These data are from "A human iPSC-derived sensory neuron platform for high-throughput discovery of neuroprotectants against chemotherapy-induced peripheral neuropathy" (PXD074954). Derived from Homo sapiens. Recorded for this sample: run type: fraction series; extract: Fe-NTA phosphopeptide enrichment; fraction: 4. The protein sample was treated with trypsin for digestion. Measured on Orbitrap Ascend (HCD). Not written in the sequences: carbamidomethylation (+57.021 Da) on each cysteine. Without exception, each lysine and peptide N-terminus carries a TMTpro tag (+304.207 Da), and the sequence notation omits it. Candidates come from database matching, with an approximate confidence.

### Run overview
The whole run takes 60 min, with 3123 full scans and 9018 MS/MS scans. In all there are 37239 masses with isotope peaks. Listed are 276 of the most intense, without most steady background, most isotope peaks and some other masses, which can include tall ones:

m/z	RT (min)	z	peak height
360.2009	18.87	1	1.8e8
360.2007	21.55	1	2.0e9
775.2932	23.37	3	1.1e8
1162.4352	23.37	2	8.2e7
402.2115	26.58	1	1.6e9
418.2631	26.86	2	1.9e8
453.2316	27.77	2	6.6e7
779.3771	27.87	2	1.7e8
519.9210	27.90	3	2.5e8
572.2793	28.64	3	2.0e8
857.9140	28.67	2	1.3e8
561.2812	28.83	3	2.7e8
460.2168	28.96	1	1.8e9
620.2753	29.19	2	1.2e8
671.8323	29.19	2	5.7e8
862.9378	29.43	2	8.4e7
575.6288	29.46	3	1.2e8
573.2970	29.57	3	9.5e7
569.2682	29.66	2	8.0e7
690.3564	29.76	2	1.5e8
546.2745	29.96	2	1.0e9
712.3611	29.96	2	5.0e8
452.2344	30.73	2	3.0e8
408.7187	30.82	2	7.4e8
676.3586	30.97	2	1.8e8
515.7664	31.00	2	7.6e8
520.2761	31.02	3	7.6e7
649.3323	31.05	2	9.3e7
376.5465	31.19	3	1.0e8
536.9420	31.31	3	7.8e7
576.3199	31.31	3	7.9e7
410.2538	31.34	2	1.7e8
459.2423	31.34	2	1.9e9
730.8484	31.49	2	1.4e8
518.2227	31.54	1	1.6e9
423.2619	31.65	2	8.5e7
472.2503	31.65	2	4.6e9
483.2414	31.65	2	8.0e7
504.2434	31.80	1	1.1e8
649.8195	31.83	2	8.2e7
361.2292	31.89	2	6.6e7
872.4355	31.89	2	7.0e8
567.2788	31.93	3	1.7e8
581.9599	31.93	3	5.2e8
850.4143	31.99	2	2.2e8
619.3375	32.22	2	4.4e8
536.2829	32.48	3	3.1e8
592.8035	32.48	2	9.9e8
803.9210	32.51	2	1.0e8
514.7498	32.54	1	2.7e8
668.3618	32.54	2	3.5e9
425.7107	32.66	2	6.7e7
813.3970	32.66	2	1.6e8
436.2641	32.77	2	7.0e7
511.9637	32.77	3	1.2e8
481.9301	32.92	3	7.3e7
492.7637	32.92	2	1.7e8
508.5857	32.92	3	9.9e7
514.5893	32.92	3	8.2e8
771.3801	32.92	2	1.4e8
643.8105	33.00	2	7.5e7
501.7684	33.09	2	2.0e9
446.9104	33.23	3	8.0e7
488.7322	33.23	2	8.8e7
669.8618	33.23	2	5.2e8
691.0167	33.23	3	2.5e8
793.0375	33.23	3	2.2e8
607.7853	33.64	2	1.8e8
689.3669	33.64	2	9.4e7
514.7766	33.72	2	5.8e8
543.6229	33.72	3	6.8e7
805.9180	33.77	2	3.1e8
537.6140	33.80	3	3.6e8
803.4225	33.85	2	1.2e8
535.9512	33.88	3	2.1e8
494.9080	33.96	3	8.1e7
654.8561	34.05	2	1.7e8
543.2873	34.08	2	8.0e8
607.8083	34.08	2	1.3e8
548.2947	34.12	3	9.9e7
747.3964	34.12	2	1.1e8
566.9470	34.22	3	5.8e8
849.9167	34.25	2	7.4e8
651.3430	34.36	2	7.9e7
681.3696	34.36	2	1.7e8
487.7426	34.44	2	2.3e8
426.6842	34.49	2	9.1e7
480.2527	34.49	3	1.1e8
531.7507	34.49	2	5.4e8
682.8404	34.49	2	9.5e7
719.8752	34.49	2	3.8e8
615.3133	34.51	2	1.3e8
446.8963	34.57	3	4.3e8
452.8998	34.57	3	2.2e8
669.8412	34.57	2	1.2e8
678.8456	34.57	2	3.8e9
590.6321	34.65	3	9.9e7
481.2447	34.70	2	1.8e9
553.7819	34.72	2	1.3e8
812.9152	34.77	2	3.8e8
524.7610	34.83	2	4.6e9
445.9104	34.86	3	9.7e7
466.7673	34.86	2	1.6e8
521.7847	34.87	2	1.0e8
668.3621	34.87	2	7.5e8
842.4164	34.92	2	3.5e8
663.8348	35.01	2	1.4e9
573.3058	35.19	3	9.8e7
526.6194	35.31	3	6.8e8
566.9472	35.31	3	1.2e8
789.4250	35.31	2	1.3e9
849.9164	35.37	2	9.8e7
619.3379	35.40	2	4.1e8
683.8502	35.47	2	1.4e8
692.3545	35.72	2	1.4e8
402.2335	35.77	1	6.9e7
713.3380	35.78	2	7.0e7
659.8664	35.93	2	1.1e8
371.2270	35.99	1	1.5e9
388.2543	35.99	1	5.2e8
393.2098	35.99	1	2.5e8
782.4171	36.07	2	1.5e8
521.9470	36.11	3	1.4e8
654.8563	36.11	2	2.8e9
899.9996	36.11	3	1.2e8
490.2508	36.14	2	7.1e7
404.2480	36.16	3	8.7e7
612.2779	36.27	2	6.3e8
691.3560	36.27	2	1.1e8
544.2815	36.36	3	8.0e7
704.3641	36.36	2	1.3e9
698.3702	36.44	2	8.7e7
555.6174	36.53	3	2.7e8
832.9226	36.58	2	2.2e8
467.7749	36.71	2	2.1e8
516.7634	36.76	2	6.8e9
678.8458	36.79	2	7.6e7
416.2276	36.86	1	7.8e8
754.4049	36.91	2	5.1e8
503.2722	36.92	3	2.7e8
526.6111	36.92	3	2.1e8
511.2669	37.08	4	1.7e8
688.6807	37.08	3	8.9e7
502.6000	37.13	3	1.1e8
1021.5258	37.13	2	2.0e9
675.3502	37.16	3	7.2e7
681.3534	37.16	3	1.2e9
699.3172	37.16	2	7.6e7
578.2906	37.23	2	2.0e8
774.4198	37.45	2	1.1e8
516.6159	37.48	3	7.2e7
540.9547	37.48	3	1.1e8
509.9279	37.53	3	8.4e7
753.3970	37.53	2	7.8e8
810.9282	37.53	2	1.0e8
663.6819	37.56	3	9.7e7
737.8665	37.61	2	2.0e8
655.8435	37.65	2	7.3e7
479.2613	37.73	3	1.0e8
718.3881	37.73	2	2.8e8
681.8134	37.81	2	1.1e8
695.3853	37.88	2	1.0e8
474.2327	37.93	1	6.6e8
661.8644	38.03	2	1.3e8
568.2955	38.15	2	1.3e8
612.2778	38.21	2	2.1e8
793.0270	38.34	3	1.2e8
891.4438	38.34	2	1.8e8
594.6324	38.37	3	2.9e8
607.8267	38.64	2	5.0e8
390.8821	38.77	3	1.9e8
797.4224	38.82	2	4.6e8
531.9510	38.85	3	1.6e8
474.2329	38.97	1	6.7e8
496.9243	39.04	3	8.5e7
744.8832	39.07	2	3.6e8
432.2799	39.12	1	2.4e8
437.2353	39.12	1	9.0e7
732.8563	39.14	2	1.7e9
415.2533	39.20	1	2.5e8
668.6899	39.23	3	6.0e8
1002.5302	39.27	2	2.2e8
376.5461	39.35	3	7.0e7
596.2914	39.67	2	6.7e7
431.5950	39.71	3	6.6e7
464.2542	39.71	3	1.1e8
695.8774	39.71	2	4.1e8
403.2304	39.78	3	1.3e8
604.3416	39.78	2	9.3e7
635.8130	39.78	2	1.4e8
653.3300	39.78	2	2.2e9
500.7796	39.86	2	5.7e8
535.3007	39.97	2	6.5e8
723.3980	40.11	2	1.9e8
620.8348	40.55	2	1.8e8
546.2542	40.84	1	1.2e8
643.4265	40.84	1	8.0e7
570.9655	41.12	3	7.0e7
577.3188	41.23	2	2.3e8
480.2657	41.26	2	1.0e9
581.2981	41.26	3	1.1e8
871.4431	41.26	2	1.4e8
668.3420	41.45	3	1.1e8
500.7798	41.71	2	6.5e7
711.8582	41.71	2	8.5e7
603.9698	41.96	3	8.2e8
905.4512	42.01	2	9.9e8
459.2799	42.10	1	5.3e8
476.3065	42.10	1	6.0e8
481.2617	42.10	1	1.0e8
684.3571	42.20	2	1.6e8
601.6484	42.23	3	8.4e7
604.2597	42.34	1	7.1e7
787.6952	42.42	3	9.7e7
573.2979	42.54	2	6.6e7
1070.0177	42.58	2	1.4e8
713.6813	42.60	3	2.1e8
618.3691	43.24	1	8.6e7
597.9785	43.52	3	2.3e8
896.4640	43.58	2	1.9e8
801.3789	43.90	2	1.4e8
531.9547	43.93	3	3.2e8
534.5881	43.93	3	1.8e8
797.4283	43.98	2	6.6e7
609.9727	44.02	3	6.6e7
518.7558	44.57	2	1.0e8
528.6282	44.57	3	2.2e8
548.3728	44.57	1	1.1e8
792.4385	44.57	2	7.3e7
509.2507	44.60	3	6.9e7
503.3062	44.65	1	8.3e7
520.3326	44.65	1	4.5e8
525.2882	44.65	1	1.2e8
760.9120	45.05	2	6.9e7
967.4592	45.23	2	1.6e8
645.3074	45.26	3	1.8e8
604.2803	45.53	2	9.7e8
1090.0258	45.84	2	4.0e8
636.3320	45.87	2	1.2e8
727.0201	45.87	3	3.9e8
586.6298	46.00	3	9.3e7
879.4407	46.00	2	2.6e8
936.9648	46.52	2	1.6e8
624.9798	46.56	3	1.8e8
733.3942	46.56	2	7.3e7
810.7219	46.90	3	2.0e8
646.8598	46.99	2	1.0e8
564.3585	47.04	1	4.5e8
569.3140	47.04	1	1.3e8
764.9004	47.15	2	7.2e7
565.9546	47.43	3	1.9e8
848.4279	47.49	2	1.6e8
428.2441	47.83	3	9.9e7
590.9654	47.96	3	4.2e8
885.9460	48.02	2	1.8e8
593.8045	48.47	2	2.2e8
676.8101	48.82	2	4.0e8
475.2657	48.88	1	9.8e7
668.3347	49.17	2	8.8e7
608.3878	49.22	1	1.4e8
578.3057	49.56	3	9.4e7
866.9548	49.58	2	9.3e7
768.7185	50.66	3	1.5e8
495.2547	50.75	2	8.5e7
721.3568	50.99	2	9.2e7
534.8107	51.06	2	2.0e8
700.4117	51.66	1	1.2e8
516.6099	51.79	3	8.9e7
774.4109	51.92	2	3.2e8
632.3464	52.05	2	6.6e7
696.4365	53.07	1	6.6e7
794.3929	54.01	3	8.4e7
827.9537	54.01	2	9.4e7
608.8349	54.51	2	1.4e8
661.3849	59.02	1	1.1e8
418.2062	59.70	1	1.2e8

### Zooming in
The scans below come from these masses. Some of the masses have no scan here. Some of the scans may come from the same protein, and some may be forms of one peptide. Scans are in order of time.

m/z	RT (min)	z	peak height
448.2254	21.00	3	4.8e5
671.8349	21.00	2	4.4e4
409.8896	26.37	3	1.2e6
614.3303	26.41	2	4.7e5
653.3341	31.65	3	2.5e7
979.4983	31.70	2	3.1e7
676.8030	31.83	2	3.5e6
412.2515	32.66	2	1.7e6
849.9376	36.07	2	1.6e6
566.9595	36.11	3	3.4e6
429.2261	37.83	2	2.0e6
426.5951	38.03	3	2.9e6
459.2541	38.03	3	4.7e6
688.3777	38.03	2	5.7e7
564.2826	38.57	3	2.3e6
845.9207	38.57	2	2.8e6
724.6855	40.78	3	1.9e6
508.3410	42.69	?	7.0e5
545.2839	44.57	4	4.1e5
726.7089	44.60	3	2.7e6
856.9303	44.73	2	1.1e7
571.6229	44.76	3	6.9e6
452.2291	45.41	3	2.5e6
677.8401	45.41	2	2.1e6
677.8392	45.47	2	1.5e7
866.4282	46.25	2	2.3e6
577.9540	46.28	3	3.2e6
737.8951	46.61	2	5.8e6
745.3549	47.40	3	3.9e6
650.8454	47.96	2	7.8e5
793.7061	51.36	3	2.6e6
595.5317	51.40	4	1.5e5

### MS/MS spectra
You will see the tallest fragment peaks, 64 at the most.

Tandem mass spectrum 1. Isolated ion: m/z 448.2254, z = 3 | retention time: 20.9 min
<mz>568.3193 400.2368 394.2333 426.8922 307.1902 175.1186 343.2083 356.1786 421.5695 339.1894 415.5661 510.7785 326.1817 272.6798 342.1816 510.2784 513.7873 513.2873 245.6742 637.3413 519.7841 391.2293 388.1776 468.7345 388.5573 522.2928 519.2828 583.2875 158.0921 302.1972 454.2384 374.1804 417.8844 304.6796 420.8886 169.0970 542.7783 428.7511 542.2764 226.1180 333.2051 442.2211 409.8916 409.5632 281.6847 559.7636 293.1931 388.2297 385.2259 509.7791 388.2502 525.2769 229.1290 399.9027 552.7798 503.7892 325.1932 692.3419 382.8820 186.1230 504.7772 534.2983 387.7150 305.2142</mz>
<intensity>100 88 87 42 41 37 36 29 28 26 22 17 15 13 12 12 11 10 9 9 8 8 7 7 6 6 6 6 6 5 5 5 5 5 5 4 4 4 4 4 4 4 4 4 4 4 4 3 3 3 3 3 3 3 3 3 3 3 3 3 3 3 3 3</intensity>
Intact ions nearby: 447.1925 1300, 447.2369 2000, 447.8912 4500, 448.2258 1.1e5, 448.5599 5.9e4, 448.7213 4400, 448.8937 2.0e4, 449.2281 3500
Peak annotations: 175.1186 -> y1 +R | 343.2083 -> y3 +PA | 568.3193 -> y5 +PQ | 304.6796 -> b2(2+) +M[Oxidation]R | 388.1776 -> b3(2+) +S[Phospho] | 158.0921 -> y1-NH3 | 229.1290 -> y2-NH3 | 326.1817 -> y3-NH3 | 454.2384 -> y4-NH3 | 637.3413 -> y6-H3PO4 | 339.1894 -> b3-H3PO4(2+) | 387.7150 -> b4-H3PO4(2+) | 415.5661 -> p-H3PO4(3+) | 426.8922 -> p-CH4SO(3+) | 442.2211 -> p-H2O(3+) | 305.2142 -> tag ion
Proposed sequence: M[Oxidation]RS[Phospho]PQPAR
Assignment confidence: secure, 99%

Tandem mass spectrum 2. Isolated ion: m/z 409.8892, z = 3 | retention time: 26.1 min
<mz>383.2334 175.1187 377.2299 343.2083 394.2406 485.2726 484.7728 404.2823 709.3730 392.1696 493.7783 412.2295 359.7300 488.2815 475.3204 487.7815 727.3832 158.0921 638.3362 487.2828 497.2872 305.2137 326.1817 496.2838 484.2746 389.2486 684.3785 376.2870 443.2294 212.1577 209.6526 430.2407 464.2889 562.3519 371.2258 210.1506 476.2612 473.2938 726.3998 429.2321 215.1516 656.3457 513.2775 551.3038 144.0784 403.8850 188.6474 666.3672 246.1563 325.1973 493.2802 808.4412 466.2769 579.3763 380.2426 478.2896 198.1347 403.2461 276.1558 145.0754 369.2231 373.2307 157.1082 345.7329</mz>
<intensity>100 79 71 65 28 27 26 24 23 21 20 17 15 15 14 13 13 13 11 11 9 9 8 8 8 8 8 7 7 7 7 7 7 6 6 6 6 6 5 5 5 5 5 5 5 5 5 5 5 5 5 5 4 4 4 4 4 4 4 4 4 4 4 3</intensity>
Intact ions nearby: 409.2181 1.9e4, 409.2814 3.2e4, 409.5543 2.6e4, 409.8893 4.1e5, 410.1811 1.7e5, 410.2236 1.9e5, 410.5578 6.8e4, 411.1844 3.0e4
Peak annotations: 175.1187 -> y1 +R | 246.1563 -> y2 +A | 343.2083 -> y3 +P | 404.2823 -> b1 +V | 475.3204 -> b2 +A | 562.3519 -> b3 +S | 359.7300 -> b4(2+) +R | 443.2294 -> b5(2+) +S[Phospho] | 157.1082 -> y1-H2O | 158.0921 -> y1-NH3 | 325.1973 -> y3-H2O | 326.1817 -> y3-NH3 | 412.2295 -> y4-H3PO4 | 726.3998 -> y7-H3PO4 | 394.2406 -> b5-H3PO4(2+) | 478.2896 -> b7-H3PO4(2+) | 376.2870 -> a1 | 377.2299 -> p-H3PO4(3+) | 403.8850 -> p-H2O(3+) | 305.2137 -> tag ion
Proposed sequence: VASRS[Phospho]PAR
Assignment confidence: secure, 99%

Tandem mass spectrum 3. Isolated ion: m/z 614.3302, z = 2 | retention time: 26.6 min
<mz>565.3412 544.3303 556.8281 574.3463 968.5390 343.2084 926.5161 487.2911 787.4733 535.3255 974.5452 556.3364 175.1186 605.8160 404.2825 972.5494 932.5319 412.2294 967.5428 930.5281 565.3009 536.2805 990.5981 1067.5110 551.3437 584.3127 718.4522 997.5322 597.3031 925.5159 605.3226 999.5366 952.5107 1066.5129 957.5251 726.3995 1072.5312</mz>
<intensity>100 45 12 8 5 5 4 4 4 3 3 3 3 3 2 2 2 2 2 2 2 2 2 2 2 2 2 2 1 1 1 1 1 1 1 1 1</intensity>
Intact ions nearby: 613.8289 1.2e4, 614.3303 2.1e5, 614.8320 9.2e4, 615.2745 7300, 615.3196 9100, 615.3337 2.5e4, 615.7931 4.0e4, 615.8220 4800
The same neutral mass as scan 2, in a different charge state and at about the same time. Recurring here: scan 2's b1, y1 and y3.
Peak annotations: 175.1186 -> y1 +R | 343.2084 -> y3 +PA | 404.2825 -> b1 +V | 718.4522 -> b4 +ASR | 412.2294 -> y4-H3PO4 | 726.3995 -> y7-H3PO4 | 787.4733 -> b5-H3PO4 | 565.3412 -> p-H3PO4(2+) | 605.3226 -> p-H2O(2+) | 605.8160 -> p-NH3(2+)
Proposed sequence: VASRS[Phospho]PAR
Assignment confidence: secure, 98%

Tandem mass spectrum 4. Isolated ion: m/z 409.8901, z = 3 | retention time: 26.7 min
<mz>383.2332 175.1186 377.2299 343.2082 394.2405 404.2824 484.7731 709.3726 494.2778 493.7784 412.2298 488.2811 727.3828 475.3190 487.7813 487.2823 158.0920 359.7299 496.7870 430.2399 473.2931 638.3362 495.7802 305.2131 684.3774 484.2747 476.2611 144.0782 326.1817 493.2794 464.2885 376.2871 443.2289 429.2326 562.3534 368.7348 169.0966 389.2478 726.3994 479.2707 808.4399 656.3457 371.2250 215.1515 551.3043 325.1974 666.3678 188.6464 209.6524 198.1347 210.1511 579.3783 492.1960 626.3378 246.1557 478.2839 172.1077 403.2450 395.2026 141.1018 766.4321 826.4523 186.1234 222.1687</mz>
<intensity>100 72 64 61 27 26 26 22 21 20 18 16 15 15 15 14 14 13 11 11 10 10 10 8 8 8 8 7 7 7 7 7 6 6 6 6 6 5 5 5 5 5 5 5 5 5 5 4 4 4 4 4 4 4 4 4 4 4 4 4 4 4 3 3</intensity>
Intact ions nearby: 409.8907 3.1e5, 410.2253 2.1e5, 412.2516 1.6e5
The same neutral mass as scan 3, in a different charge state and at about the same time. Recurring here: that scan's b1, y1 and y3.
Peak annotations: 175.1186 -> y1 +R | 246.1557 -> y2 +A | 343.2082 -> y3 +P | 172.1077 -> y3(2+) | 404.2824 -> b1 +V | 475.3190 -> b2 +A | 562.3534 -> b3 +S | 359.7299 -> b4(2+) +R | 443.2289 -> b5(2+) +S[Phospho] | 158.0920 -> y1-NH3 | 325.1974 -> y3-H2O | 326.1817 -> y3-NH3 | 412.2298 -> y4-H3PO4 | 492.1960 -> y4-H2O | 726.3994 -> y7-H3PO4 | 394.2405 -> b5-H3PO4(2+) | 478.2839 -> b7-H3PO4(2+) | 376.2871 -> a1 | 377.2299 -> p-H3PO4(3+) | 141.1018 -> int(PA-CO) | 169.0966 -> int(PA) | 305.2131 -> tag ion
Proposed sequence: VASRS[Phospho]PAR
Assignment confidence: secure, 99%

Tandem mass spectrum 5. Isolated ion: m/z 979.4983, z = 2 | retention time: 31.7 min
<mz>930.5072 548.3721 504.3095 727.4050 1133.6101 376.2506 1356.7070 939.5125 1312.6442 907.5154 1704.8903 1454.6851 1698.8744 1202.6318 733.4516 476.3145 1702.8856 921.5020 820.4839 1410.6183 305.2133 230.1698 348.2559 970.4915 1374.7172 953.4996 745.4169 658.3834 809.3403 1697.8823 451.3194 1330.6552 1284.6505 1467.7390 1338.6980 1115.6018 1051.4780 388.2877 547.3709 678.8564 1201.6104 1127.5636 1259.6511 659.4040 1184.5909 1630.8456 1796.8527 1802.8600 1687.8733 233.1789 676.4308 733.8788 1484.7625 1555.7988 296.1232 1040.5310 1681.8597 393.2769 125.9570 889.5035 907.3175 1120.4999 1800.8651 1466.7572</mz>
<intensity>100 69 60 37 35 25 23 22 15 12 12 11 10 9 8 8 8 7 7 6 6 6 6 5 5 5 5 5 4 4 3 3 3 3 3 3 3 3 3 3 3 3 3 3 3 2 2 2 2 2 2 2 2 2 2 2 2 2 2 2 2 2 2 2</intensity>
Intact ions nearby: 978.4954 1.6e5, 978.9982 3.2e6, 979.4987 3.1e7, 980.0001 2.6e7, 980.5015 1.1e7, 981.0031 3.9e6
Peak annotations: 451.3194 -> y1 +K | 548.3721 -> y2 +P | 676.4308 -> y3 +Q | 733.4516 -> y4 +G | 820.4839 -> y5 +S | 907.5154 -> y6 +S | 1133.6101 -> y8 +PE | 1454.6851 -> y11 +PGS[Phospho] | 376.2506 -> b1 +A | 504.3095 -> b2 +Q | 658.3834 -> b4 +PG | 1051.4780 -> b7 +S[Phospho]PE | 1410.6183 -> b11 | 659.4040 -> y3-NH3 | 889.5035 -> y6-H2O | 1115.6018 -> y8-H2O | 1202.6318 -> y9-H3PO4 | 1259.6511 -> y10-H3PO4 | 1356.7070 -> y11-H3PO4 | 678.8564 -> y11-H3PO4(2+) | 1484.7625 -> y12-H3PO4 | 727.4050 -> b5-H3PO4 | 953.4996 -> b7-H3PO4 | 1040.5310 -> b8-H3PO4 | 1120.4999 -> b8-H2O | 1127.5636 -> b9-H3PO4 | 1184.5909 -> b10-H3PO4 | 1312.6442 -> b11-H3PO4 | 348.2559 -> a1 | 476.3145 -> a2 | 930.5072 -> p-H3PO4(2+) | 970.4915 -> p-H2O(2+) | 305.2133 -> tag ion
Proposed sequence: AQPGS[Phospho]PESSGQPK
Assignment confidence: secure, 99%

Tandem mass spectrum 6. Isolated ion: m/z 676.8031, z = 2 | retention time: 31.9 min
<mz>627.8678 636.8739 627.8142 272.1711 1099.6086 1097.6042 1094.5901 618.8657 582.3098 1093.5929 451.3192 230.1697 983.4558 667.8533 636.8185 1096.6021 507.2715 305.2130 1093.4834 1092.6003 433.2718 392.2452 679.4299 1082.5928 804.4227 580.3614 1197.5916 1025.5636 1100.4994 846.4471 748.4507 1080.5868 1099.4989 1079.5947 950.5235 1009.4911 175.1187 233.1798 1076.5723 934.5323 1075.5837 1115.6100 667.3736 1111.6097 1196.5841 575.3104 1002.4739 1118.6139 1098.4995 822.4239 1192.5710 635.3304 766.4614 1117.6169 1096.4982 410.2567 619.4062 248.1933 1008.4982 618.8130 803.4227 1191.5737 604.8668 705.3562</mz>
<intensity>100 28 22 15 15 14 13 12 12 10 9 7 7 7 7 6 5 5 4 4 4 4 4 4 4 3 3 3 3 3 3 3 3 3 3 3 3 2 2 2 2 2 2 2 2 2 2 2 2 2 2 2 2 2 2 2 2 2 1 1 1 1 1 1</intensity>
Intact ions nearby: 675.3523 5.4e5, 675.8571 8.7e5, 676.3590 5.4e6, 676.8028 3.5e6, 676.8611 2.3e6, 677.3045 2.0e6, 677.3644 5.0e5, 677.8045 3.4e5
Peak annotations: 175.1187 -> y1 +R | 272.1711 -> y2 +P | 433.2718 -> b1 +Q | 667.3736 -> b3 +FS | 983.4558 -> b6-H3PO4 | 627.8142 -> p-H3PO4(2+) | 305.2130 -> tag ion
Proposed sequence: QFSSCS[Phospho]PR
Assignment confidence: favoured, 80%
Other possibilities: QFSS[Phospho]CSPR [outside chance, 10%]

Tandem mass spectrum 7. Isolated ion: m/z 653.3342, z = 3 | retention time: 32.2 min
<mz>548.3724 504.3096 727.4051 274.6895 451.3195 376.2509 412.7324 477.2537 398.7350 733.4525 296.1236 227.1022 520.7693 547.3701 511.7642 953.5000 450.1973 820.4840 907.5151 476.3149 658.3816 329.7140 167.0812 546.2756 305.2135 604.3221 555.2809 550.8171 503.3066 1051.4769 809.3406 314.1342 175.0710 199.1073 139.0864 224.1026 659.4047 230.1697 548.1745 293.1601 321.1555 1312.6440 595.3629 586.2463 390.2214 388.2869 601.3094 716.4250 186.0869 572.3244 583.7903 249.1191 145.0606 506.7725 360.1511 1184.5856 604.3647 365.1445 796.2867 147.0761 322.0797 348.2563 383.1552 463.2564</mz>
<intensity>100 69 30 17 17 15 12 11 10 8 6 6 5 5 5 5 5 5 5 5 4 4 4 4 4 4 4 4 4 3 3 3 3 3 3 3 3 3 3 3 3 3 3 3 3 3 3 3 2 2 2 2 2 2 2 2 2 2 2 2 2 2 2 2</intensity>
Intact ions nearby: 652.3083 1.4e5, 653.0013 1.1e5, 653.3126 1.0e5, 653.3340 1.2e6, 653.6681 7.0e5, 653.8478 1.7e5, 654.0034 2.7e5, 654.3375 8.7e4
The same neutral mass as scan 5, in a different charge state. Recurring here: scan 5's b2, b4, b7, y1, y2, y4, y5 and y6.
Peak annotations: 451.3195 -> y1 +K | 548.3724 -> y2 +P | 274.6895 -> y2(2+) | 733.4525 -> y4 +GQ | 820.4840 -> y5 +S | 907.5151 -> y6 +S | 376.2509 -> b1 +A | 504.3096 -> b2 +Q | 658.3816 -> b4 +PG | 1051.4769 -> b7 +S[Phospho]PE | 659.4047 -> y3-NH3 | 716.4250 -> y4-NH3 | 727.4051 -> b5-H3PO4 | 953.5000 -> b7-H3PO4 | 1184.5856 -> b10-H3PO4 | 1312.6440 -> b11-H3PO4 | 348.2563 -> a1 | 476.3149 -> a2 | 145.0606 -> int(SG) | 147.0761 -> int(SS-CO) | 175.0710 -> int(SS) | 186.0869 -> int(GQ) | 199.1073 -> int(PE-CO) | 227.1022 -> int(PE) | 296.1236 -> int(PES-H2O) | 314.1342 -> int(PES) | 322.0797 -> int(PGS[Phospho]) | 360.1511 -> int(SSGQ) | 548.1745 -> int(PGS[Phospho]PE) | 586.2463 -> int(PESSGQ) | 305.2135 -> tag ion
Proposed sequence: AQPGS[Phospho]PESSGQPK
Assignment confidence: secure, 99%

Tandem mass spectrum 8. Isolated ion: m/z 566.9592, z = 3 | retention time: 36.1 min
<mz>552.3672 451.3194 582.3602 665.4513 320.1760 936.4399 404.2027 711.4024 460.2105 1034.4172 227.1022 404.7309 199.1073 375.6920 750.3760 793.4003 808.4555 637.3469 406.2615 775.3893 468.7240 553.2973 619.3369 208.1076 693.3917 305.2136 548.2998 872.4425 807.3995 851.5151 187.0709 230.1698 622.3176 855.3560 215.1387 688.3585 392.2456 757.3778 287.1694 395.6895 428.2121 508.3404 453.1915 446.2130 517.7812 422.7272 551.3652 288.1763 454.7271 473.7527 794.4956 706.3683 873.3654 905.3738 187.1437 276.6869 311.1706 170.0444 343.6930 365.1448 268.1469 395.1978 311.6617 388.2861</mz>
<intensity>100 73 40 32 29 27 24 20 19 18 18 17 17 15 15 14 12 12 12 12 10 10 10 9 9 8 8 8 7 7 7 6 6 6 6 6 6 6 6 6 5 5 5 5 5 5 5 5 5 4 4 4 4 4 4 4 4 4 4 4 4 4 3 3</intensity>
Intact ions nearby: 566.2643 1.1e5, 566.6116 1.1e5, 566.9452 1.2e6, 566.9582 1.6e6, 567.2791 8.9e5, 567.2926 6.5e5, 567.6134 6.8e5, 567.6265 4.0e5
Peak annotations: 451.3194 -> y1 +K | 552.3672 -> y2 +T | 276.6869 -> y2(2+) | 665.4513 -> y3 +I | 794.4956 -> y4 +E | 851.5151 -> y5 +G | 406.2615 -> b1 +T | 553.2973 -> b2 +M[Oxidation] | 905.3738 -> b5 +S[Phospho]QG | 1034.4172 -> b6 +E | 622.3176 -> b3-H3PO4 | 750.3760 -> b4-H3PO4 | 807.3995 -> b5-H3PO4 | 936.4399 -> b6-H3PO4 | 187.0709 -> int(GE) | 187.1437 -> int(IT-CO) | 215.1387 -> int(IT) | 428.2121 -> int(QGEI) | 305.2136 -> tag ion
Proposed sequence: TM[Oxidation]S[Phospho]QGEITK
Assignment confidence: secure, 98%

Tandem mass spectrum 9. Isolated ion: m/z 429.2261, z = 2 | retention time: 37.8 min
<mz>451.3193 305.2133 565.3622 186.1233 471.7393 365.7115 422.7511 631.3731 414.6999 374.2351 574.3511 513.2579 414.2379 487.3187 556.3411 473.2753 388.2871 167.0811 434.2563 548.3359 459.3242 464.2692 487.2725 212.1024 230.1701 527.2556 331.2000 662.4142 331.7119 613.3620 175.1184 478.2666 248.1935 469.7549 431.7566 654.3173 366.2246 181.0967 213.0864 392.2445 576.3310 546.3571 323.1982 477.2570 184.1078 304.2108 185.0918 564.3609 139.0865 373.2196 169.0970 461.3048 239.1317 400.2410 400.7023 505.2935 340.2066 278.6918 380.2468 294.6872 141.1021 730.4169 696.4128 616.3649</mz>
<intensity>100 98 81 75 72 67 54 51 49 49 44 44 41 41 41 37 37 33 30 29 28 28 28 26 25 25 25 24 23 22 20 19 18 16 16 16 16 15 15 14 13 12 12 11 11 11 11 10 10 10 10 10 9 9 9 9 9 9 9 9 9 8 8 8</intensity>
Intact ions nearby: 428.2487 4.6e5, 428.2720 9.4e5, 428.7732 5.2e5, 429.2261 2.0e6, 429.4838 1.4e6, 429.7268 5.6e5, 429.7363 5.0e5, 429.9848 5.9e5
Peak annotations: no ion series assigned
Proposed sequence: unidentified

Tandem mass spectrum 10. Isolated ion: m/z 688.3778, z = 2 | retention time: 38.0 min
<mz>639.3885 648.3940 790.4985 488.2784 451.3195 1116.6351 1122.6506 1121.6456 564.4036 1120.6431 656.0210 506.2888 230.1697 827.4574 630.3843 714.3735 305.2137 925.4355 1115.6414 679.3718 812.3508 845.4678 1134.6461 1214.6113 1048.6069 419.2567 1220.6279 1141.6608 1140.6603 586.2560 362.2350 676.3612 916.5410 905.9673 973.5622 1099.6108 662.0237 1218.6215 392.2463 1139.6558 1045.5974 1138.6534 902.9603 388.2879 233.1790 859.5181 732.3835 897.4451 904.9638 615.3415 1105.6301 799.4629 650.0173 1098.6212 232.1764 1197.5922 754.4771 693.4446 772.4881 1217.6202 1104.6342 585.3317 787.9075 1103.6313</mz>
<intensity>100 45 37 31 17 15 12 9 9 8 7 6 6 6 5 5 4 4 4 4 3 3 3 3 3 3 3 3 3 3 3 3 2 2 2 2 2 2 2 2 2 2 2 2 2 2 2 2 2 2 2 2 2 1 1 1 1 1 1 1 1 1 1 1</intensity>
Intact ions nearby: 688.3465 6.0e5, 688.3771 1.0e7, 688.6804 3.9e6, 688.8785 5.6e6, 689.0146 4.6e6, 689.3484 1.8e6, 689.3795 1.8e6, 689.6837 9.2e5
Peak annotations: 451.3195 -> y1 +K | 564.4036 -> y2 +I | 693.4446 -> y3 +E | 790.4985 -> y4 +P | 362.2350 -> b1 +G | 419.2567 -> b2 +G | 586.2560 -> b3 +S[Phospho] | 812.3508 -> b5 +PE | 925.4355 -> b6 +I | 772.4881 -> y4-H2O | 859.5181 -> y5-H3PO4 | 916.5410 -> y6-H3PO4 | 488.2784 -> b3-H3PO4 | 585.3317 -> b4-H3PO4 | 714.3735 -> b5-H3PO4 | 827.4574 -> b6-H3PO4 | 897.4451 -> a6 | 639.3885 -> p-H3PO4(2+) | 679.3718 -> p-H2O(2+) | 305.2137 -> tag ion
Proposed sequence: GGS[Phospho]PEIK
Assignment confidence: secure, 99%

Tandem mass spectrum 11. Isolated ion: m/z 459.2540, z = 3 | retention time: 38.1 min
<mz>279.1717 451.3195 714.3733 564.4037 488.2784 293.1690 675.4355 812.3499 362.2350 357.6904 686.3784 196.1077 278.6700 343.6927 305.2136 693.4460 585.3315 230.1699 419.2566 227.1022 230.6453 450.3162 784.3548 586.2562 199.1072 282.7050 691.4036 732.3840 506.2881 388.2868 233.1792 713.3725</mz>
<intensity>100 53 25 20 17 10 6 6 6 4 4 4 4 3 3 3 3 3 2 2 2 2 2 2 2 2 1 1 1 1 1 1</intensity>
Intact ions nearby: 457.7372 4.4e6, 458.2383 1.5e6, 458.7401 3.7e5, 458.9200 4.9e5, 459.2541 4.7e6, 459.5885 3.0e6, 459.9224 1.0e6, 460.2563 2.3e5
The same neutral mass as scan 10, in a different charge state and at about the same time. Recurring here: that scan's b1, b2, b3, b5, y1, y2 and y3.
Peak annotations: 451.3195 -> y1 +K | 564.4037 -> y2 +I | 282.7050 -> y2(2+) | 693.4460 -> y3 +E | 362.2350 -> b1 +G | 419.2566 -> b2 +G | 586.2562 -> b3 +S[Phospho] | 812.3499 -> b5 +PE | 675.4355 -> y3-H2O | 488.2784 -> b3-H3PO4 | 585.3315 -> b4-H3PO4 | 714.3733 -> b5-H3PO4 | 784.3548 -> a5 | 199.1072 -> int(PE-CO) | 227.1022 -> int(PE) | 305.2136 -> tag ion
Proposed sequence: GGS[Phospho]PEIK
Assignment confidence: secure, 99%

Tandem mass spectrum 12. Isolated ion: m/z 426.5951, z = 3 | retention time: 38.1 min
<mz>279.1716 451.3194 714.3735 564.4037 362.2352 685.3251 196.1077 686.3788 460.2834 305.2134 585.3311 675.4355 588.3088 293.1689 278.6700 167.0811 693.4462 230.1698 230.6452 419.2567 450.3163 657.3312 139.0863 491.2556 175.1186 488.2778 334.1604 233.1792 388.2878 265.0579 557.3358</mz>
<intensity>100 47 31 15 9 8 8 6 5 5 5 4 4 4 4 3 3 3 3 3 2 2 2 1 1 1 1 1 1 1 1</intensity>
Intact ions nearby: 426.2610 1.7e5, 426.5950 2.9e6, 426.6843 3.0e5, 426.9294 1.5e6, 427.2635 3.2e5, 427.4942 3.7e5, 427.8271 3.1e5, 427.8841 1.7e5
Against scan 11, this peptide measures about 97.98 Da lighter. Recurring here: that scan's b1, b2, y1, y2 and y3. Moved by the same mass: scan 11's b3 to 488.2778, b5 to 714.3735.
Peak annotations: 451.3194 -> y1 +K | 564.4037 -> y2 +I | 693.4462 -> y3 +E | 362.2352 -> b1 +G | 419.2567 -> b2 +G | 488.2778 -> b3 +S[Dehydrated] | 585.3311 -> b4 +P | 714.3735 -> b5 +E | 675.4355 -> y3-H2O | 460.2834 -> a3 | 557.3358 -> a4 | 686.3788 -> a5 | 139.0863 -> int(S[Dehydrated]P-CO) | 167.0811 -> int(S[Dehydrated]P) | 305.2134 -> tag ion
Proposed sequence: GGS[Dehydrated]PEIK
Assignment confidence: probable, 90%

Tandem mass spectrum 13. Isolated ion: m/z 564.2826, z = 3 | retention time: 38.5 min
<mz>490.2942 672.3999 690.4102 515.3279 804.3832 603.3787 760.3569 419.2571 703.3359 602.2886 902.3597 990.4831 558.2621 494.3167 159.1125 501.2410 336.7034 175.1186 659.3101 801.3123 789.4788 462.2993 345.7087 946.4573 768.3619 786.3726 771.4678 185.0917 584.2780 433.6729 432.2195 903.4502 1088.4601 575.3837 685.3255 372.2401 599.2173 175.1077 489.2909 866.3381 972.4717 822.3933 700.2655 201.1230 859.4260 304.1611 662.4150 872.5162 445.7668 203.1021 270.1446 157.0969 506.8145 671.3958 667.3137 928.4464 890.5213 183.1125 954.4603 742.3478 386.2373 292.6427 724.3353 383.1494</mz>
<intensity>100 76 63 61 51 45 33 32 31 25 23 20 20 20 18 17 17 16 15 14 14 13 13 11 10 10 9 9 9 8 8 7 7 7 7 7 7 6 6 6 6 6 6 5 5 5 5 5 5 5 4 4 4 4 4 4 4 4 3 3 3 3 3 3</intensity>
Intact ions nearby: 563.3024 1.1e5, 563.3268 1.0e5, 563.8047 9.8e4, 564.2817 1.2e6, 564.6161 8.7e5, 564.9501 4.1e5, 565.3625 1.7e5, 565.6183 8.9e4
Peak annotations: 175.1186 -> y1 +R | 304.1611 -> y2 +E | 432.2195 -> y3 +Q | 599.2173 -> y4 +S[Phospho] | 700.2655 -> y5 +T | 801.3123 -> y6 +T | 902.3597 -> y7 +T | 1088.4601 -> y9 +SV | 419.2571 -> b1 +N | 490.2942 -> b2 +A | 603.3787 -> b3 +L | 690.4102 -> b4 +S | 789.4788 -> b5 +V | 890.5213 -> b6 +T | 501.2410 -> y4-H3PO4 | 602.2886 -> y5-H3PO4 | 703.3359 -> y6-H3PO4 | 804.3832 -> y7-H3PO4 | 903.4502 -> y8-H3PO4 | 990.4831 -> y9-H3PO4 | 672.3999 -> b4-H2O | 771.4678 -> b5-H2O | 872.5162 -> b6-H2O | 462.2993 -> a2 | 575.3837 -> a3 | 662.4150 -> a4 | 175.1077 -> int(TT-CO) | 183.1125 -> int(LS-H2O) | 185.0917 -> int(TT-H2O) | 201.1230 -> int(LS) | 203.1021 -> int(TT)
Proposed sequence: NALSVTTTS[Phospho]QER
Assignment confidence: secure, 98%

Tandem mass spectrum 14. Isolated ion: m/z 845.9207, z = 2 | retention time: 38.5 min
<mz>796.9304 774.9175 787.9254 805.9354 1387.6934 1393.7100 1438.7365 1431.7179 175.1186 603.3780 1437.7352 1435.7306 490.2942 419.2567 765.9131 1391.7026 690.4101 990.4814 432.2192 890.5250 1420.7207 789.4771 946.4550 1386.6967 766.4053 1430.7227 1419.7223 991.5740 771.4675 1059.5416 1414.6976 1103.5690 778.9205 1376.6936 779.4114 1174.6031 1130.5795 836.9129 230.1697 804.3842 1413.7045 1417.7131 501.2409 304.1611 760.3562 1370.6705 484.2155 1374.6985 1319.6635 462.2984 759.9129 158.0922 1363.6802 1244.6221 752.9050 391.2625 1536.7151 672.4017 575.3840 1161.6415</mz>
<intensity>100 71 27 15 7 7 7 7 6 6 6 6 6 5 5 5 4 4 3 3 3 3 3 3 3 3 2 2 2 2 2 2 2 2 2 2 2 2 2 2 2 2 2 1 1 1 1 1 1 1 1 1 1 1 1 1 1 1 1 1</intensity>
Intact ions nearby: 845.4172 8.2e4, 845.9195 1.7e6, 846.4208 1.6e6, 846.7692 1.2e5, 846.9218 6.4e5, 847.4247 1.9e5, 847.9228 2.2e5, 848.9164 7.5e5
The same neutral mass as scan 13, at another charge and at about the same time. The peaks in common include that scan's b2, b3, b4, b5, b6, y1, y2 and y3.
Peak annotations: 175.1186 -> y1 +R | 304.1611 -> y2 +E | 432.2192 -> y3 +Q | 419.2567 -> b1 +N | 490.2942 -> b2 +A | 603.3780 -> b3 +L | 690.4101 -> b4 +S | 789.4771 -> b5 +V | 890.5250 -> b6 +T | 991.5740 -> b7 +T | 158.0922 -> y1-NH3 | 501.2409 -> y4-H3PO4 | 804.3842 -> y7-H3PO4 | 990.4814 -> y9-H3PO4 | 1103.5690 -> y10-H3PO4 | 1174.6031 -> y11-H3PO4 | 672.4017 -> b4-H2O | 771.4675 -> b5-H2O | 1161.6415 -> b9-H3PO4 | 391.2625 -> a1 | 462.2984 -> a2 | 575.3840 -> a3 | 796.9304 -> p-H3PO4(2+) | 836.9129 -> p-H2O(2+)
Proposed sequence: NALSVTTTS[Phospho]QER
Assignment confidence: probable, 90%
Other possibilities: NALSVTTT[Phospho]SQER [outside chance, 10%]

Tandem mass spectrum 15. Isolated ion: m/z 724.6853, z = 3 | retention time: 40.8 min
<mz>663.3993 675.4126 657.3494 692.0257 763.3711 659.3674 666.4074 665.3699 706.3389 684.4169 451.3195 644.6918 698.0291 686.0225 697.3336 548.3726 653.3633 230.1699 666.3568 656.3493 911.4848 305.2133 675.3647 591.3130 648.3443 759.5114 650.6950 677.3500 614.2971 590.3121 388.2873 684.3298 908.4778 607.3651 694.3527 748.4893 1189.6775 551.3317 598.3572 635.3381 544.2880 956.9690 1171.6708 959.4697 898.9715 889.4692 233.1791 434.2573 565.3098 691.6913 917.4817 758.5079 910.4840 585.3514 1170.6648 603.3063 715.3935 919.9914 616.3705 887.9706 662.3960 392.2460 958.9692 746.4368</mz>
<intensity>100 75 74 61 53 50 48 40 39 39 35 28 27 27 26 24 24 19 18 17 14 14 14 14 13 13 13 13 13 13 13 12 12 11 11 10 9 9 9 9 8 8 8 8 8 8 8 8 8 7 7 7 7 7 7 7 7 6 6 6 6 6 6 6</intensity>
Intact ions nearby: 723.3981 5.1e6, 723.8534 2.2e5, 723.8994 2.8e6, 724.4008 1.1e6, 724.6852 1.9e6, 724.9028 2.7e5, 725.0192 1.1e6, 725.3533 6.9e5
Peak annotations: 451.3195 -> y1 +K | 663.3993 -> y3 +PD | 656.3493 -> y8(2+) | 392.2460 -> b1 +S | 694.3527 -> b4 +GMN | 614.2971 -> b8(2+) | 746.4368 -> y4-H3PO4 | 607.3651 -> y8-H3PO4(2+) | 763.3711 -> b5-H3PO4 | 565.3098 -> b8-H3PO4(2+) | 706.3389 -> b10-H3PO4(2+) | 666.3568 -> a4 | 692.0257 -> p-H3PO4(3+) | 305.2133 -> tag ion
Proposed sequence: SGMNS[Phospho]PLRTT[Phospho]PDK
Assignment confidence: probable, 90%
Other possibilities: SGMNS[Phospho]PLRT[Phospho]TPDK [outside chance, 5%]

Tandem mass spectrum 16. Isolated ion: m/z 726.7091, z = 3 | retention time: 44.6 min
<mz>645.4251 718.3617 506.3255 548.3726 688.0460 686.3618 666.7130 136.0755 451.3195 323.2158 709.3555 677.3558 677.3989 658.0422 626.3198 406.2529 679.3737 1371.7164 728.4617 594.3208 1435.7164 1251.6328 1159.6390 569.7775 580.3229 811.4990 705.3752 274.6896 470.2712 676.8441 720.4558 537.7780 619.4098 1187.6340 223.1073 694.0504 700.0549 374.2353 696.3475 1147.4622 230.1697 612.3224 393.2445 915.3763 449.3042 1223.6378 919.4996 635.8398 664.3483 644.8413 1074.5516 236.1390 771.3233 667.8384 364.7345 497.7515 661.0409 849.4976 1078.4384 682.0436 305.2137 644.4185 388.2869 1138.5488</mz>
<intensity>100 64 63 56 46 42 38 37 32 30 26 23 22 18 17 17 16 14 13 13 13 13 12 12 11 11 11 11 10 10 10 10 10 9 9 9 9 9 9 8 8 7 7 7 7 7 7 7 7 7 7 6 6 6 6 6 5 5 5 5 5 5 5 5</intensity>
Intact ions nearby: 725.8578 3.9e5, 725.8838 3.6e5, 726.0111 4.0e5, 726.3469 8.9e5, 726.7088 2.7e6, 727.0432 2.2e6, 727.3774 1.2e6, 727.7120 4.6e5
Peak annotations: 451.3195 -> y1 +K | 548.3726 -> y2 +P | 274.6896 -> y2(2+) | 645.4251 -> y3 +P | 323.2158 -> y3(2+) | 497.7515 -> b5(2+) | 1138.5488 -> b7 +SG | 569.7775 -> b7(2+) | 1251.6328 -> b8 +I | 626.3198 -> b8(2+) | 676.8441 -> b9(2+) +T | 728.4617 -> y4-H3PO4 | 364.7345 -> y4-H3PO4(2+) | 1074.5516 -> b7-CH4SO | 1187.6340 -> b8-CH4SO | 667.8384 -> b9-H2O(2+) | 1435.7164 -> b10-H3PO4 | 718.3617 -> b10-H3PO4(2+) | 1223.6378 -> a8 | 694.0504 -> p-H3PO4(3+) | 705.3752 -> p-CH4SO(3+) | 305.2137 -> tag ion
Proposed sequence: RQEM[Oxidation]ESGITT[Phospho]PPK
Assignment confidence: secure, 98%

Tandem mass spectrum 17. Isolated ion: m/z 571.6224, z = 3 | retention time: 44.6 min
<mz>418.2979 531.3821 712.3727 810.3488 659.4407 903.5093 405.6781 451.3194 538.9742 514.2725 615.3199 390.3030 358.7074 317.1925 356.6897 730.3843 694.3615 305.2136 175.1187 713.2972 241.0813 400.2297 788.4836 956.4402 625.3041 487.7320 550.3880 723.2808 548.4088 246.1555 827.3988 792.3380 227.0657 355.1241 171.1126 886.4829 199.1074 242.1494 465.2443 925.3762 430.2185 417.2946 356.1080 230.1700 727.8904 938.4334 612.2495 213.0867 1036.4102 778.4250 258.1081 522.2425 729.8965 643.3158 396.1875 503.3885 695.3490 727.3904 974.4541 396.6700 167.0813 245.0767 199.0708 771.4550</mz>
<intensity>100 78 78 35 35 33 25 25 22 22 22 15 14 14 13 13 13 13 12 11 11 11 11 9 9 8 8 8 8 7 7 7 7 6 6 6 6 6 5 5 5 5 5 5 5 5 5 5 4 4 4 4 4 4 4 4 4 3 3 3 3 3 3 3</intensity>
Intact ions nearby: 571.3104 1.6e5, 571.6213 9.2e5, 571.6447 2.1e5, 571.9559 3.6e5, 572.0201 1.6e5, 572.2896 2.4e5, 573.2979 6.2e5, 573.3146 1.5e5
Peak annotations: 175.1187 -> y1 +R | 246.1555 -> y2 +A | 317.1925 -> y3 +A | 612.2495 -> y5 +NT[Phospho] | 713.2972 -> y6 +T | 810.3488 -> y7 +P | 405.6781 -> y7(2+) | 925.3762 -> y8 +D | 418.2979 -> b1 +I | 531.3821 -> b2 +L | 659.4407 -> b3 +Q | 788.4836 -> b4 +E | 903.5093 -> b5 +D | 400.2297 -> y4-H3PO4 | 514.2725 -> y5-H3PO4 | 615.3199 -> y6-H3PO4 | 712.3727 -> y7-H3PO4 | 792.3380 -> y7-H2O | 356.6897 -> y7-H3PO4(2+) | 396.6700 -> y7-H2O(2+) | 827.3988 -> y8-H3PO4 | 956.4402 -> y9-H3PO4 | 1036.4102 -> y9-H2O | 771.4550 -> b4-NH3 | 886.4829 -> b5-NH3 | 390.3030 -> a1 | 503.3885 -> a2 | 171.1126 -> int(PT-CO) | 199.1074 -> int(PT) | 213.0867 -> int(DP) | 227.0657 -> int(ED-H2O) | 242.1494 -> int(LQ) | 245.0767 -> int(ED) | 258.1081 -> int(QE) | 305.2136 -> tag ion
Proposed sequence: ILQEDPTNT[Phospho]AAR
Assignment confidence: secure, 99%

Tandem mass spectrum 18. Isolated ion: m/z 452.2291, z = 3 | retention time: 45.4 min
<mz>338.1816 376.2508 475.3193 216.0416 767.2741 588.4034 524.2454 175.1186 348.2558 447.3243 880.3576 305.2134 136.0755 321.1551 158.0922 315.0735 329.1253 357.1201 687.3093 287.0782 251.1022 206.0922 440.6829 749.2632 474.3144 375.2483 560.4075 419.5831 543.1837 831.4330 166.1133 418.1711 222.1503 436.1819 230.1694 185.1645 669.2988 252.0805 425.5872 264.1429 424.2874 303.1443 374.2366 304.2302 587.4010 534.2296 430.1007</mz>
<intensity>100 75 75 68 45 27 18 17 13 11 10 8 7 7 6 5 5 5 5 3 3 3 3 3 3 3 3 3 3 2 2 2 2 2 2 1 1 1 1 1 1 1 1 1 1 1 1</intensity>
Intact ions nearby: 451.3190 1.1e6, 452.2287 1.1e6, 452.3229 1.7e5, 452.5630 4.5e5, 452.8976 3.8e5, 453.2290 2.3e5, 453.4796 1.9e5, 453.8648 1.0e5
Peak annotations: 175.1186 -> y1 +R | 338.1816 -> y2 +Y | 524.2454 -> y4 +AD | 767.2741 -> y5 +Y[Phospho] | 880.3576 -> y6 +L | 440.6829 -> y6(2+) | 376.2508 -> b1 +A | 475.3193 -> b2 +V | 588.4034 -> b3 +L | 831.4330 -> b4 +Y[Phospho] | 158.0922 -> y1-NH3 | 321.1551 -> y2-NH3 | 436.1819 -> y3-NH3 | 749.2632 -> y5-H2O | 348.2558 -> a1 | 447.3243 -> a2 | 560.4075 -> a3 | 287.0782 -> int(Y[Phospho]A-CO) | 315.0735 -> int(Y[Phospho]A) | 329.1253 -> int(LY[Phospho]-CO) | 357.1201 -> int(LY[Phospho]) | 430.1007 -> int(Y[Phospho]AD) | 543.1837 -> int(LY[Phospho]AD) | 136.0755 -> Y immonium | 216.0416 -> Y(ph) immonium | 305.2134 -> tag ion
Proposed sequence: AVLY[Phospho]ADYR
Assignment confidence: secure, 99%

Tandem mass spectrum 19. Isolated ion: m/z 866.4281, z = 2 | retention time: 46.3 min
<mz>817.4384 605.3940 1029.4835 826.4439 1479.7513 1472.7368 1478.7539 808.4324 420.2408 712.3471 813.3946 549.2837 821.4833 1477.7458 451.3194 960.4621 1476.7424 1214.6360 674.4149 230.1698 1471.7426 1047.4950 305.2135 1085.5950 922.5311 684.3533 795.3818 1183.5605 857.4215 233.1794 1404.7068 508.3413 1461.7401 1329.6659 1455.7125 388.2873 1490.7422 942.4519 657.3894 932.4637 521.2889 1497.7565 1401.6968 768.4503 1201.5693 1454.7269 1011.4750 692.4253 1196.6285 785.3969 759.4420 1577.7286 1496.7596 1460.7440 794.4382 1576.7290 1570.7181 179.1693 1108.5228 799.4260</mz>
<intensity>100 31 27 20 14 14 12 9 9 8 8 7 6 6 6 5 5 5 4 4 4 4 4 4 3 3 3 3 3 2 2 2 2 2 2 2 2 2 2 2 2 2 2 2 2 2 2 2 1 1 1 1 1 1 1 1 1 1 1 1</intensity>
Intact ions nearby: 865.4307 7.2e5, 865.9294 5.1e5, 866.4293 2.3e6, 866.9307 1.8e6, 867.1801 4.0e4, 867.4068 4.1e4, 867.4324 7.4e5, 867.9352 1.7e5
Peak annotations: 451.3194 -> y1 +K | 508.3413 -> y2 +G | 605.3940 -> y3 +P | 1183.5605 -> y7 | 420.2408 -> b1 +D | 549.2837 -> b2 +E | 712.3471 -> b3 +Y | 813.3946 -> b4 +T | 960.4621 -> b5 +F | 674.4149 -> y4-H3PO4 | 821.4833 -> y5-H3PO4 | 922.5311 -> y6-H3PO4 | 1085.5950 -> y7-H3PO4 | 1214.6360 -> y8-H3PO4 | 795.3818 -> b4-H2O | 942.4519 -> b5-H2O | 1029.4835 -> b6-H3PO4 | 521.2889 -> a2 | 684.3533 -> a3 | 785.3969 -> a4 | 932.4637 -> a5 | 817.4384 -> p-H3PO4(2+) | 857.4215 -> p-H2O(2+) | 305.2135 -> tag ion
Proposed sequence: DEYTFS[Phospho]PGK
Assignment confidence: secure, 99%

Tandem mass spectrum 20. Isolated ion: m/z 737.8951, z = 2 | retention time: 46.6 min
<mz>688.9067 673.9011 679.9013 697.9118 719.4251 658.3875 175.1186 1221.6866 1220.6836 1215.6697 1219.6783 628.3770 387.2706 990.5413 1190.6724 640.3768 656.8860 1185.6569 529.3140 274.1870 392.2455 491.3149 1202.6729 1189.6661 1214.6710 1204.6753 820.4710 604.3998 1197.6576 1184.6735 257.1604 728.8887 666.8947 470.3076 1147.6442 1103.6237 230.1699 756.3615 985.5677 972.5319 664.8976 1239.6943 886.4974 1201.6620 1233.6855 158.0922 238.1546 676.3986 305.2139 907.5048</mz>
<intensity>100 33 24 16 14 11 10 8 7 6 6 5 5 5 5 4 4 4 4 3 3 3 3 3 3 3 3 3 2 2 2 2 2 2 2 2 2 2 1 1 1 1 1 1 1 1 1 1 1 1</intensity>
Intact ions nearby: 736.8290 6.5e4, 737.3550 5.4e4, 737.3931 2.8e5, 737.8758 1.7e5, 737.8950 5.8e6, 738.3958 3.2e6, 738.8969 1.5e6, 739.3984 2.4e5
Peak annotations: 175.1186 -> y1 +R | 274.1870 -> y2 +V | 387.2706 -> y3 +I | 756.3615 -> y6 +TST[Phospho] | 392.2455 -> b1 +S | 491.3149 -> b2 +V | 604.3998 -> b3 +I | 719.4251 -> b4 +D | 820.4710 -> b5 +T | 907.5048 -> b6 +S | 158.0922 -> y1-NH3 | 257.1604 -> y2-NH3 | 470.3076 -> y4-H3PO4 | 658.3875 -> y6-H3PO4 | 886.4974 -> y8-H3PO4 | 985.5677 -> y9-H3PO4 | 990.5413 -> b7-H3PO4 | 1103.6237 -> b8-H3PO4 | 688.9067 -> p-H3PO4(2+) | 728.8887 -> p-H2O(2+) | 305.2139 -> tag ion
Proposed sequence: SVIDTST[Phospho]IVR
Assignment confidence: secure, 98%

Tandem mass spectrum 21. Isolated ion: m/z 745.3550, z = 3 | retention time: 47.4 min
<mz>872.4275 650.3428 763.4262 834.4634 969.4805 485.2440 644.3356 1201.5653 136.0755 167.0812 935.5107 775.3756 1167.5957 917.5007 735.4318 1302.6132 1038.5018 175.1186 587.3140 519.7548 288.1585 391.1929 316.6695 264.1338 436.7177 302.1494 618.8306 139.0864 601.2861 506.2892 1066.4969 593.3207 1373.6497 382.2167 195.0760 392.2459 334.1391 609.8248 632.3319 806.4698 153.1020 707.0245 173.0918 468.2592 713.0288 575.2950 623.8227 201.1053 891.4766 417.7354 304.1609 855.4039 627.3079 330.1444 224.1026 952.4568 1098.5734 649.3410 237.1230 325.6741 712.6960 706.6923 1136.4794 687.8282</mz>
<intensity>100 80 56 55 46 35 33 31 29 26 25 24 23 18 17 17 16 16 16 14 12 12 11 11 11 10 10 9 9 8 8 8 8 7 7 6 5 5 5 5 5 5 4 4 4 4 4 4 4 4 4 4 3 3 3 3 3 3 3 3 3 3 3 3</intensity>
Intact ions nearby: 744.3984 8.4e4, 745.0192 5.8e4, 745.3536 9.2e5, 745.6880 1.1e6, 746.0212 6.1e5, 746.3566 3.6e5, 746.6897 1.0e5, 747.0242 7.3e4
Peak annotations: 175.1186 -> y1 +R | 304.1609 -> y2 +E | 391.1929 -> y3 +S | 587.3140 -> y5 +PV | 644.3356 -> y6 +G | 775.3756 -> y7 +M | 872.4275 -> y8 +P | 436.7177 -> y8(2+) | 969.4805 -> y9 +P | 485.2440 -> y9(2+) | 1136.4794 -> y10 +S[Phospho] | 392.2459 -> b1 +S | 506.2892 -> b2 +N | 593.3207 -> b3 +S | 650.3428 -> b4 +G | 763.4262 -> b5 +L | 834.4634 -> b6 +A | 935.5107 -> b7 +T | 1098.5734 -> b8 +Y | 237.1230 -> y4-NH3(2+) | 627.3079 -> y6-NH3 | 855.4039 -> y8-NH3 | 952.4568 -> y9-NH3 | 1038.5018 -> y10-H3PO4 | 519.7548 -> y10-H3PO4(2+) | 1201.5653 -> y11-H3PO4 | 601.2861 -> y11-H3PO4(2+) | 1302.6132 -> y12-H3PO4 | 1373.6497 -> y13-H3PO4 | 632.3319 -> b4-H2O | 917.5007 -> b7-H2O | 1167.5957 -> b9-H3PO4 | 735.4318 -> a5 | 806.4698 -> a6 | 712.6960 -> p-H3PO4(3+) | 173.0918 -> int(AT) | 136.0755 -> Y immonium | 713.0288 -> p-H3PO4(3+) M+1
Proposed sequence: SNSGLATYS[Phospho]PPMGPVSER
Assignment confidence: secure, 99%

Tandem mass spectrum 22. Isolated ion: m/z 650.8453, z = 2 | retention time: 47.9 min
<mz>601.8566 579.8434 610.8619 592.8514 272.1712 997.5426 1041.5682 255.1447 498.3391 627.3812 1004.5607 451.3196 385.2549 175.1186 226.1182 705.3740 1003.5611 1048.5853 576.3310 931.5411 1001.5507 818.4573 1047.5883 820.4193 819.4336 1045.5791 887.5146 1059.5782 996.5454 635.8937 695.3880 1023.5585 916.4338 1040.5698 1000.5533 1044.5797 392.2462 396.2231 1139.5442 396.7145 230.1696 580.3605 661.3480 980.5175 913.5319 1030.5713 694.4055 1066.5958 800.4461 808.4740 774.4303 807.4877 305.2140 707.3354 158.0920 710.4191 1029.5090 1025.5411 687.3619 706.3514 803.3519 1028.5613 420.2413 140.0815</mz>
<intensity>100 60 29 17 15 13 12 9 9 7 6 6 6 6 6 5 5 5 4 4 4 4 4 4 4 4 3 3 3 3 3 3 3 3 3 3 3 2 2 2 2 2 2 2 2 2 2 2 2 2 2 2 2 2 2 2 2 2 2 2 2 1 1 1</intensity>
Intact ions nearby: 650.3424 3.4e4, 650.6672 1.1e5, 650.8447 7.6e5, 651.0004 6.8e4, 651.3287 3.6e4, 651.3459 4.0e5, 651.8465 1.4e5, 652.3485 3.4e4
Peak annotations: 175.1186 -> y1 +R | 272.1712 -> y2 +P | 385.2549 -> y3 +L | 498.3391 -> y4 +L | 627.3812 -> y5 +E | 392.2462 -> b1 +S | 803.3519 -> b4 +TT[Phospho]E | 916.4338 -> b5 +L | 1029.5090 -> b6 +L | 158.0920 -> y1-NH3 | 255.1447 -> y2-NH3 | 710.4191 -> y6-H3PO4 | 576.3310 -> b3-H3PO4 | 705.3740 -> b4-H3PO4 | 818.4573 -> b5-H3PO4 | 931.5411 -> b6-H3PO4 | 601.8566 -> p-H3PO4(2+) | 305.2140 -> tag ion
Proposed sequence: STT[Phospho]ELLPR
Assignment confidence: favoured, 75%
Other possibilities: ST[Phospho]TELLPR [outside chance, 20%]

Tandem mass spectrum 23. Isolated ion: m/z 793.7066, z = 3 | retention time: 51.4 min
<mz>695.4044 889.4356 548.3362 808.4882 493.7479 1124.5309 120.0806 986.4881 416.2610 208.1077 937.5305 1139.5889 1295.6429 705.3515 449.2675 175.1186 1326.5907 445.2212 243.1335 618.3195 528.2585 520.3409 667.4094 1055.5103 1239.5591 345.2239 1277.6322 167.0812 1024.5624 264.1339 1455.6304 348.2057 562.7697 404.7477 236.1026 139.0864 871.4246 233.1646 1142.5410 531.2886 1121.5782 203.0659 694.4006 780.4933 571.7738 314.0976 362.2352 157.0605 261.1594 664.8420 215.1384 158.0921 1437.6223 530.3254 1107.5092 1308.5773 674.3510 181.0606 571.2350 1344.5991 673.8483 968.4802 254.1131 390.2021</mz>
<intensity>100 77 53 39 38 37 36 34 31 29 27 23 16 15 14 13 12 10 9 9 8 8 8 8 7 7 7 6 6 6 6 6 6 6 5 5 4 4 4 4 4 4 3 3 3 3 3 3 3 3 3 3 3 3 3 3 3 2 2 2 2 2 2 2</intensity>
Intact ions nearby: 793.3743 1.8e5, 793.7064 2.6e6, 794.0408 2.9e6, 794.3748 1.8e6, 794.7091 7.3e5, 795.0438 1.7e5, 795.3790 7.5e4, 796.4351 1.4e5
Peak annotations: 175.1186 -> y1 +R | 345.2239 -> y3 +GL | 416.2610 -> y4 +A | 531.2886 -> y5 +D | 618.3195 -> y6 +S | 705.3515 -> y7 +S | 889.4356 -> y9 +PS | 445.2212 -> y9(2+) | 986.4881 -> y10 +P | 493.7479 -> y10(2+) | 362.2352 -> b1 +G | 449.2675 -> b2 +S | 548.3362 -> b3 +V | 695.4044 -> b4 +F | 808.4882 -> b5 +L | 937.5305 -> b6 +E | 1024.5624 -> b7 +S | 1139.5889 -> b8 +D | 158.0921 -> y1-NH3 | 871.4246 -> y9-H2O | 968.4802 -> y10-H2O | 1055.5103 -> y11-H3PO4 | 528.2585 -> y11-H3PO4(2+) | 1142.5410 -> y12-H3PO4 | 571.7738 -> y12-H3PO4(2+) | 1344.5991 -> y14-H3PO4 | 530.3254 -> b3-H2O | 1121.5782 -> b8-H2O | 1295.6429 -> b10-H3PO4 | 520.3409 -> a3 | 667.4094 -> a4 | 780.4933 -> a5 | 203.0659 -> int(SD) | 215.1384 -> int(LE-CO) | 233.1646 -> int(FL-CO) | 243.1335 -> int(LE) | 261.1594 -> int(FL) | 390.2021 -> int(FLE) | 571.2350 -> int(PPSSSD) | 120.0806 -> F immonium
Proposed sequence: GSVFLESDSS[Phospho]PPSSSDAGLR
Assignment confidence: secure, 98%

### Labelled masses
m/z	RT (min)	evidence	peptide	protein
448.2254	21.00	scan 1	M[Oxidation]RS[Phospho]PQPAR	SYNPO
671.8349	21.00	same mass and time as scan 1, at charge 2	M[Oxidation]RS[Phospho]PQPAR	SYNPO
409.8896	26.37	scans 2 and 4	VASRS[Phospho]PAR	SYNPO (or a close relative)
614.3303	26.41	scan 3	VASRS[Phospho]PAR	SYNPO (or a close relative)
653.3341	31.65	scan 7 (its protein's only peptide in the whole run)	AQPGS[Phospho]PESSGQPK	TRERF1 (rests on one peptide)
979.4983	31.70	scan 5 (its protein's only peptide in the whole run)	AQPGS[Phospho]PESSGQPK	TRERF1 (rests on one peptide)
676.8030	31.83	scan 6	QFSSCS[Phospho]PR (site uncertain)	MAST1 (or a close relative)
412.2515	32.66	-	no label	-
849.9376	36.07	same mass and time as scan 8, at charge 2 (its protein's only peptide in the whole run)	TM[Oxidation]S[Phospho]QGEITK	MYO9A (rests on one peptide)
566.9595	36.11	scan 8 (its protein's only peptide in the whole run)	TM[Oxidation]S[Phospho]QGEITK	MYO9A (rests on one peptide)
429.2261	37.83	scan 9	no label	-
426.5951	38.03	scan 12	GGS[Dehydrated]PEIK	MAST1 (or a close relative)
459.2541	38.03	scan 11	GGS[Phospho]PEIK	MAST1 (or a close relative)
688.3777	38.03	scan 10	GGS[Phospho]PEIK	MAST1 (or a close relative)
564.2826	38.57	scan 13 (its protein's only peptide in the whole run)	NALSVTTTS[Phospho]QER	HIVEP2 (rests on one peptide)
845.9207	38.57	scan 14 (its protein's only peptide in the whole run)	NALSVTTTS[Phospho]QER (site uncertain)	HIVEP2 (rests on one peptide)
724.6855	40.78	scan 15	SGMNS[Phospho]PLRTT[Phospho]PDK (site uncertain)	ZNF148
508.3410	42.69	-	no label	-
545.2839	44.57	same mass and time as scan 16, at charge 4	RQEM[Oxidation]ESGITT[Phospho]PPK	NF1
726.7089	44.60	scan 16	RQEM[Oxidation]ESGITT[Phospho]PPK	NF1
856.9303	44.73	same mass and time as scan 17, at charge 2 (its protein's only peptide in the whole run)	ILQEDPTNT[Phospho]AAR	EMC2 (rests on one peptide)
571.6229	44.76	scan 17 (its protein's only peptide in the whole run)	ILQEDPTNT[Phospho]AAR	EMC2 (rests on one peptide)
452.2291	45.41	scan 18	AVLY[Phospho]ADYR	KIRREL1
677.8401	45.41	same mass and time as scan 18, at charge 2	AVLY[Phospho]ADYR	KIRREL1
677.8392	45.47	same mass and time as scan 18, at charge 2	AVLY[Phospho]ADYR	KIRREL1
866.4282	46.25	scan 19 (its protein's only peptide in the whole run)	DEYTFS[Phospho]PGK	TOP2B (rests on one peptide)
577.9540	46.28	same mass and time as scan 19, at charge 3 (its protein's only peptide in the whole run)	DEYTFS[Phospho]PGK	TOP2B (rests on one peptide)
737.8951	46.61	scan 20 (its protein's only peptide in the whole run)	SVIDTST[Phospho]IVR	STRN (rests on one peptide)
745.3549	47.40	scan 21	SNSGLATYS[Phospho]PPMGPVSER	NF1
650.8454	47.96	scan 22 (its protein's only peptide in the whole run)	STT[Phospho]ELLPR (site uncertain)	PRKD2 (rests on one peptide)
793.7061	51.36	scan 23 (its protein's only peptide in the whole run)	GSVFLESDSS[Phospho]PPSSSDAGLR	TBC1D16 (rests on one peptide)
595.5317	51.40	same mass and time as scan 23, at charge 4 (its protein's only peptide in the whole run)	GSVFLESDSS[Phospho]PPSSSDAGLR	TBC1D16 (rests on one peptide)

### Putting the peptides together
- Scans 1, 2, 3 and 4: 2 peptides of Isoform 2 of Synaptopodin (SYNPO, Q8N3V7-2). These scans cover residues 531-538 and 802-809 of its 903 residues. 1 of the peptides could also come from a close relative.
- Scans 6, 10, 11 and 12: 2 peptides of Microtubule-associated serine/threonine-protein kinase 1 (MAST1, Q9Y2H9). These scans cover residues 703-710 and 768-774 of its 1570 residues. Each could also come from a close relative.
- Scans 16 and 21: 2 peptides of Neurofibromin (NF1, P21359). These scans cover residues 856-873 and 2556-2568 of its 2839 residues.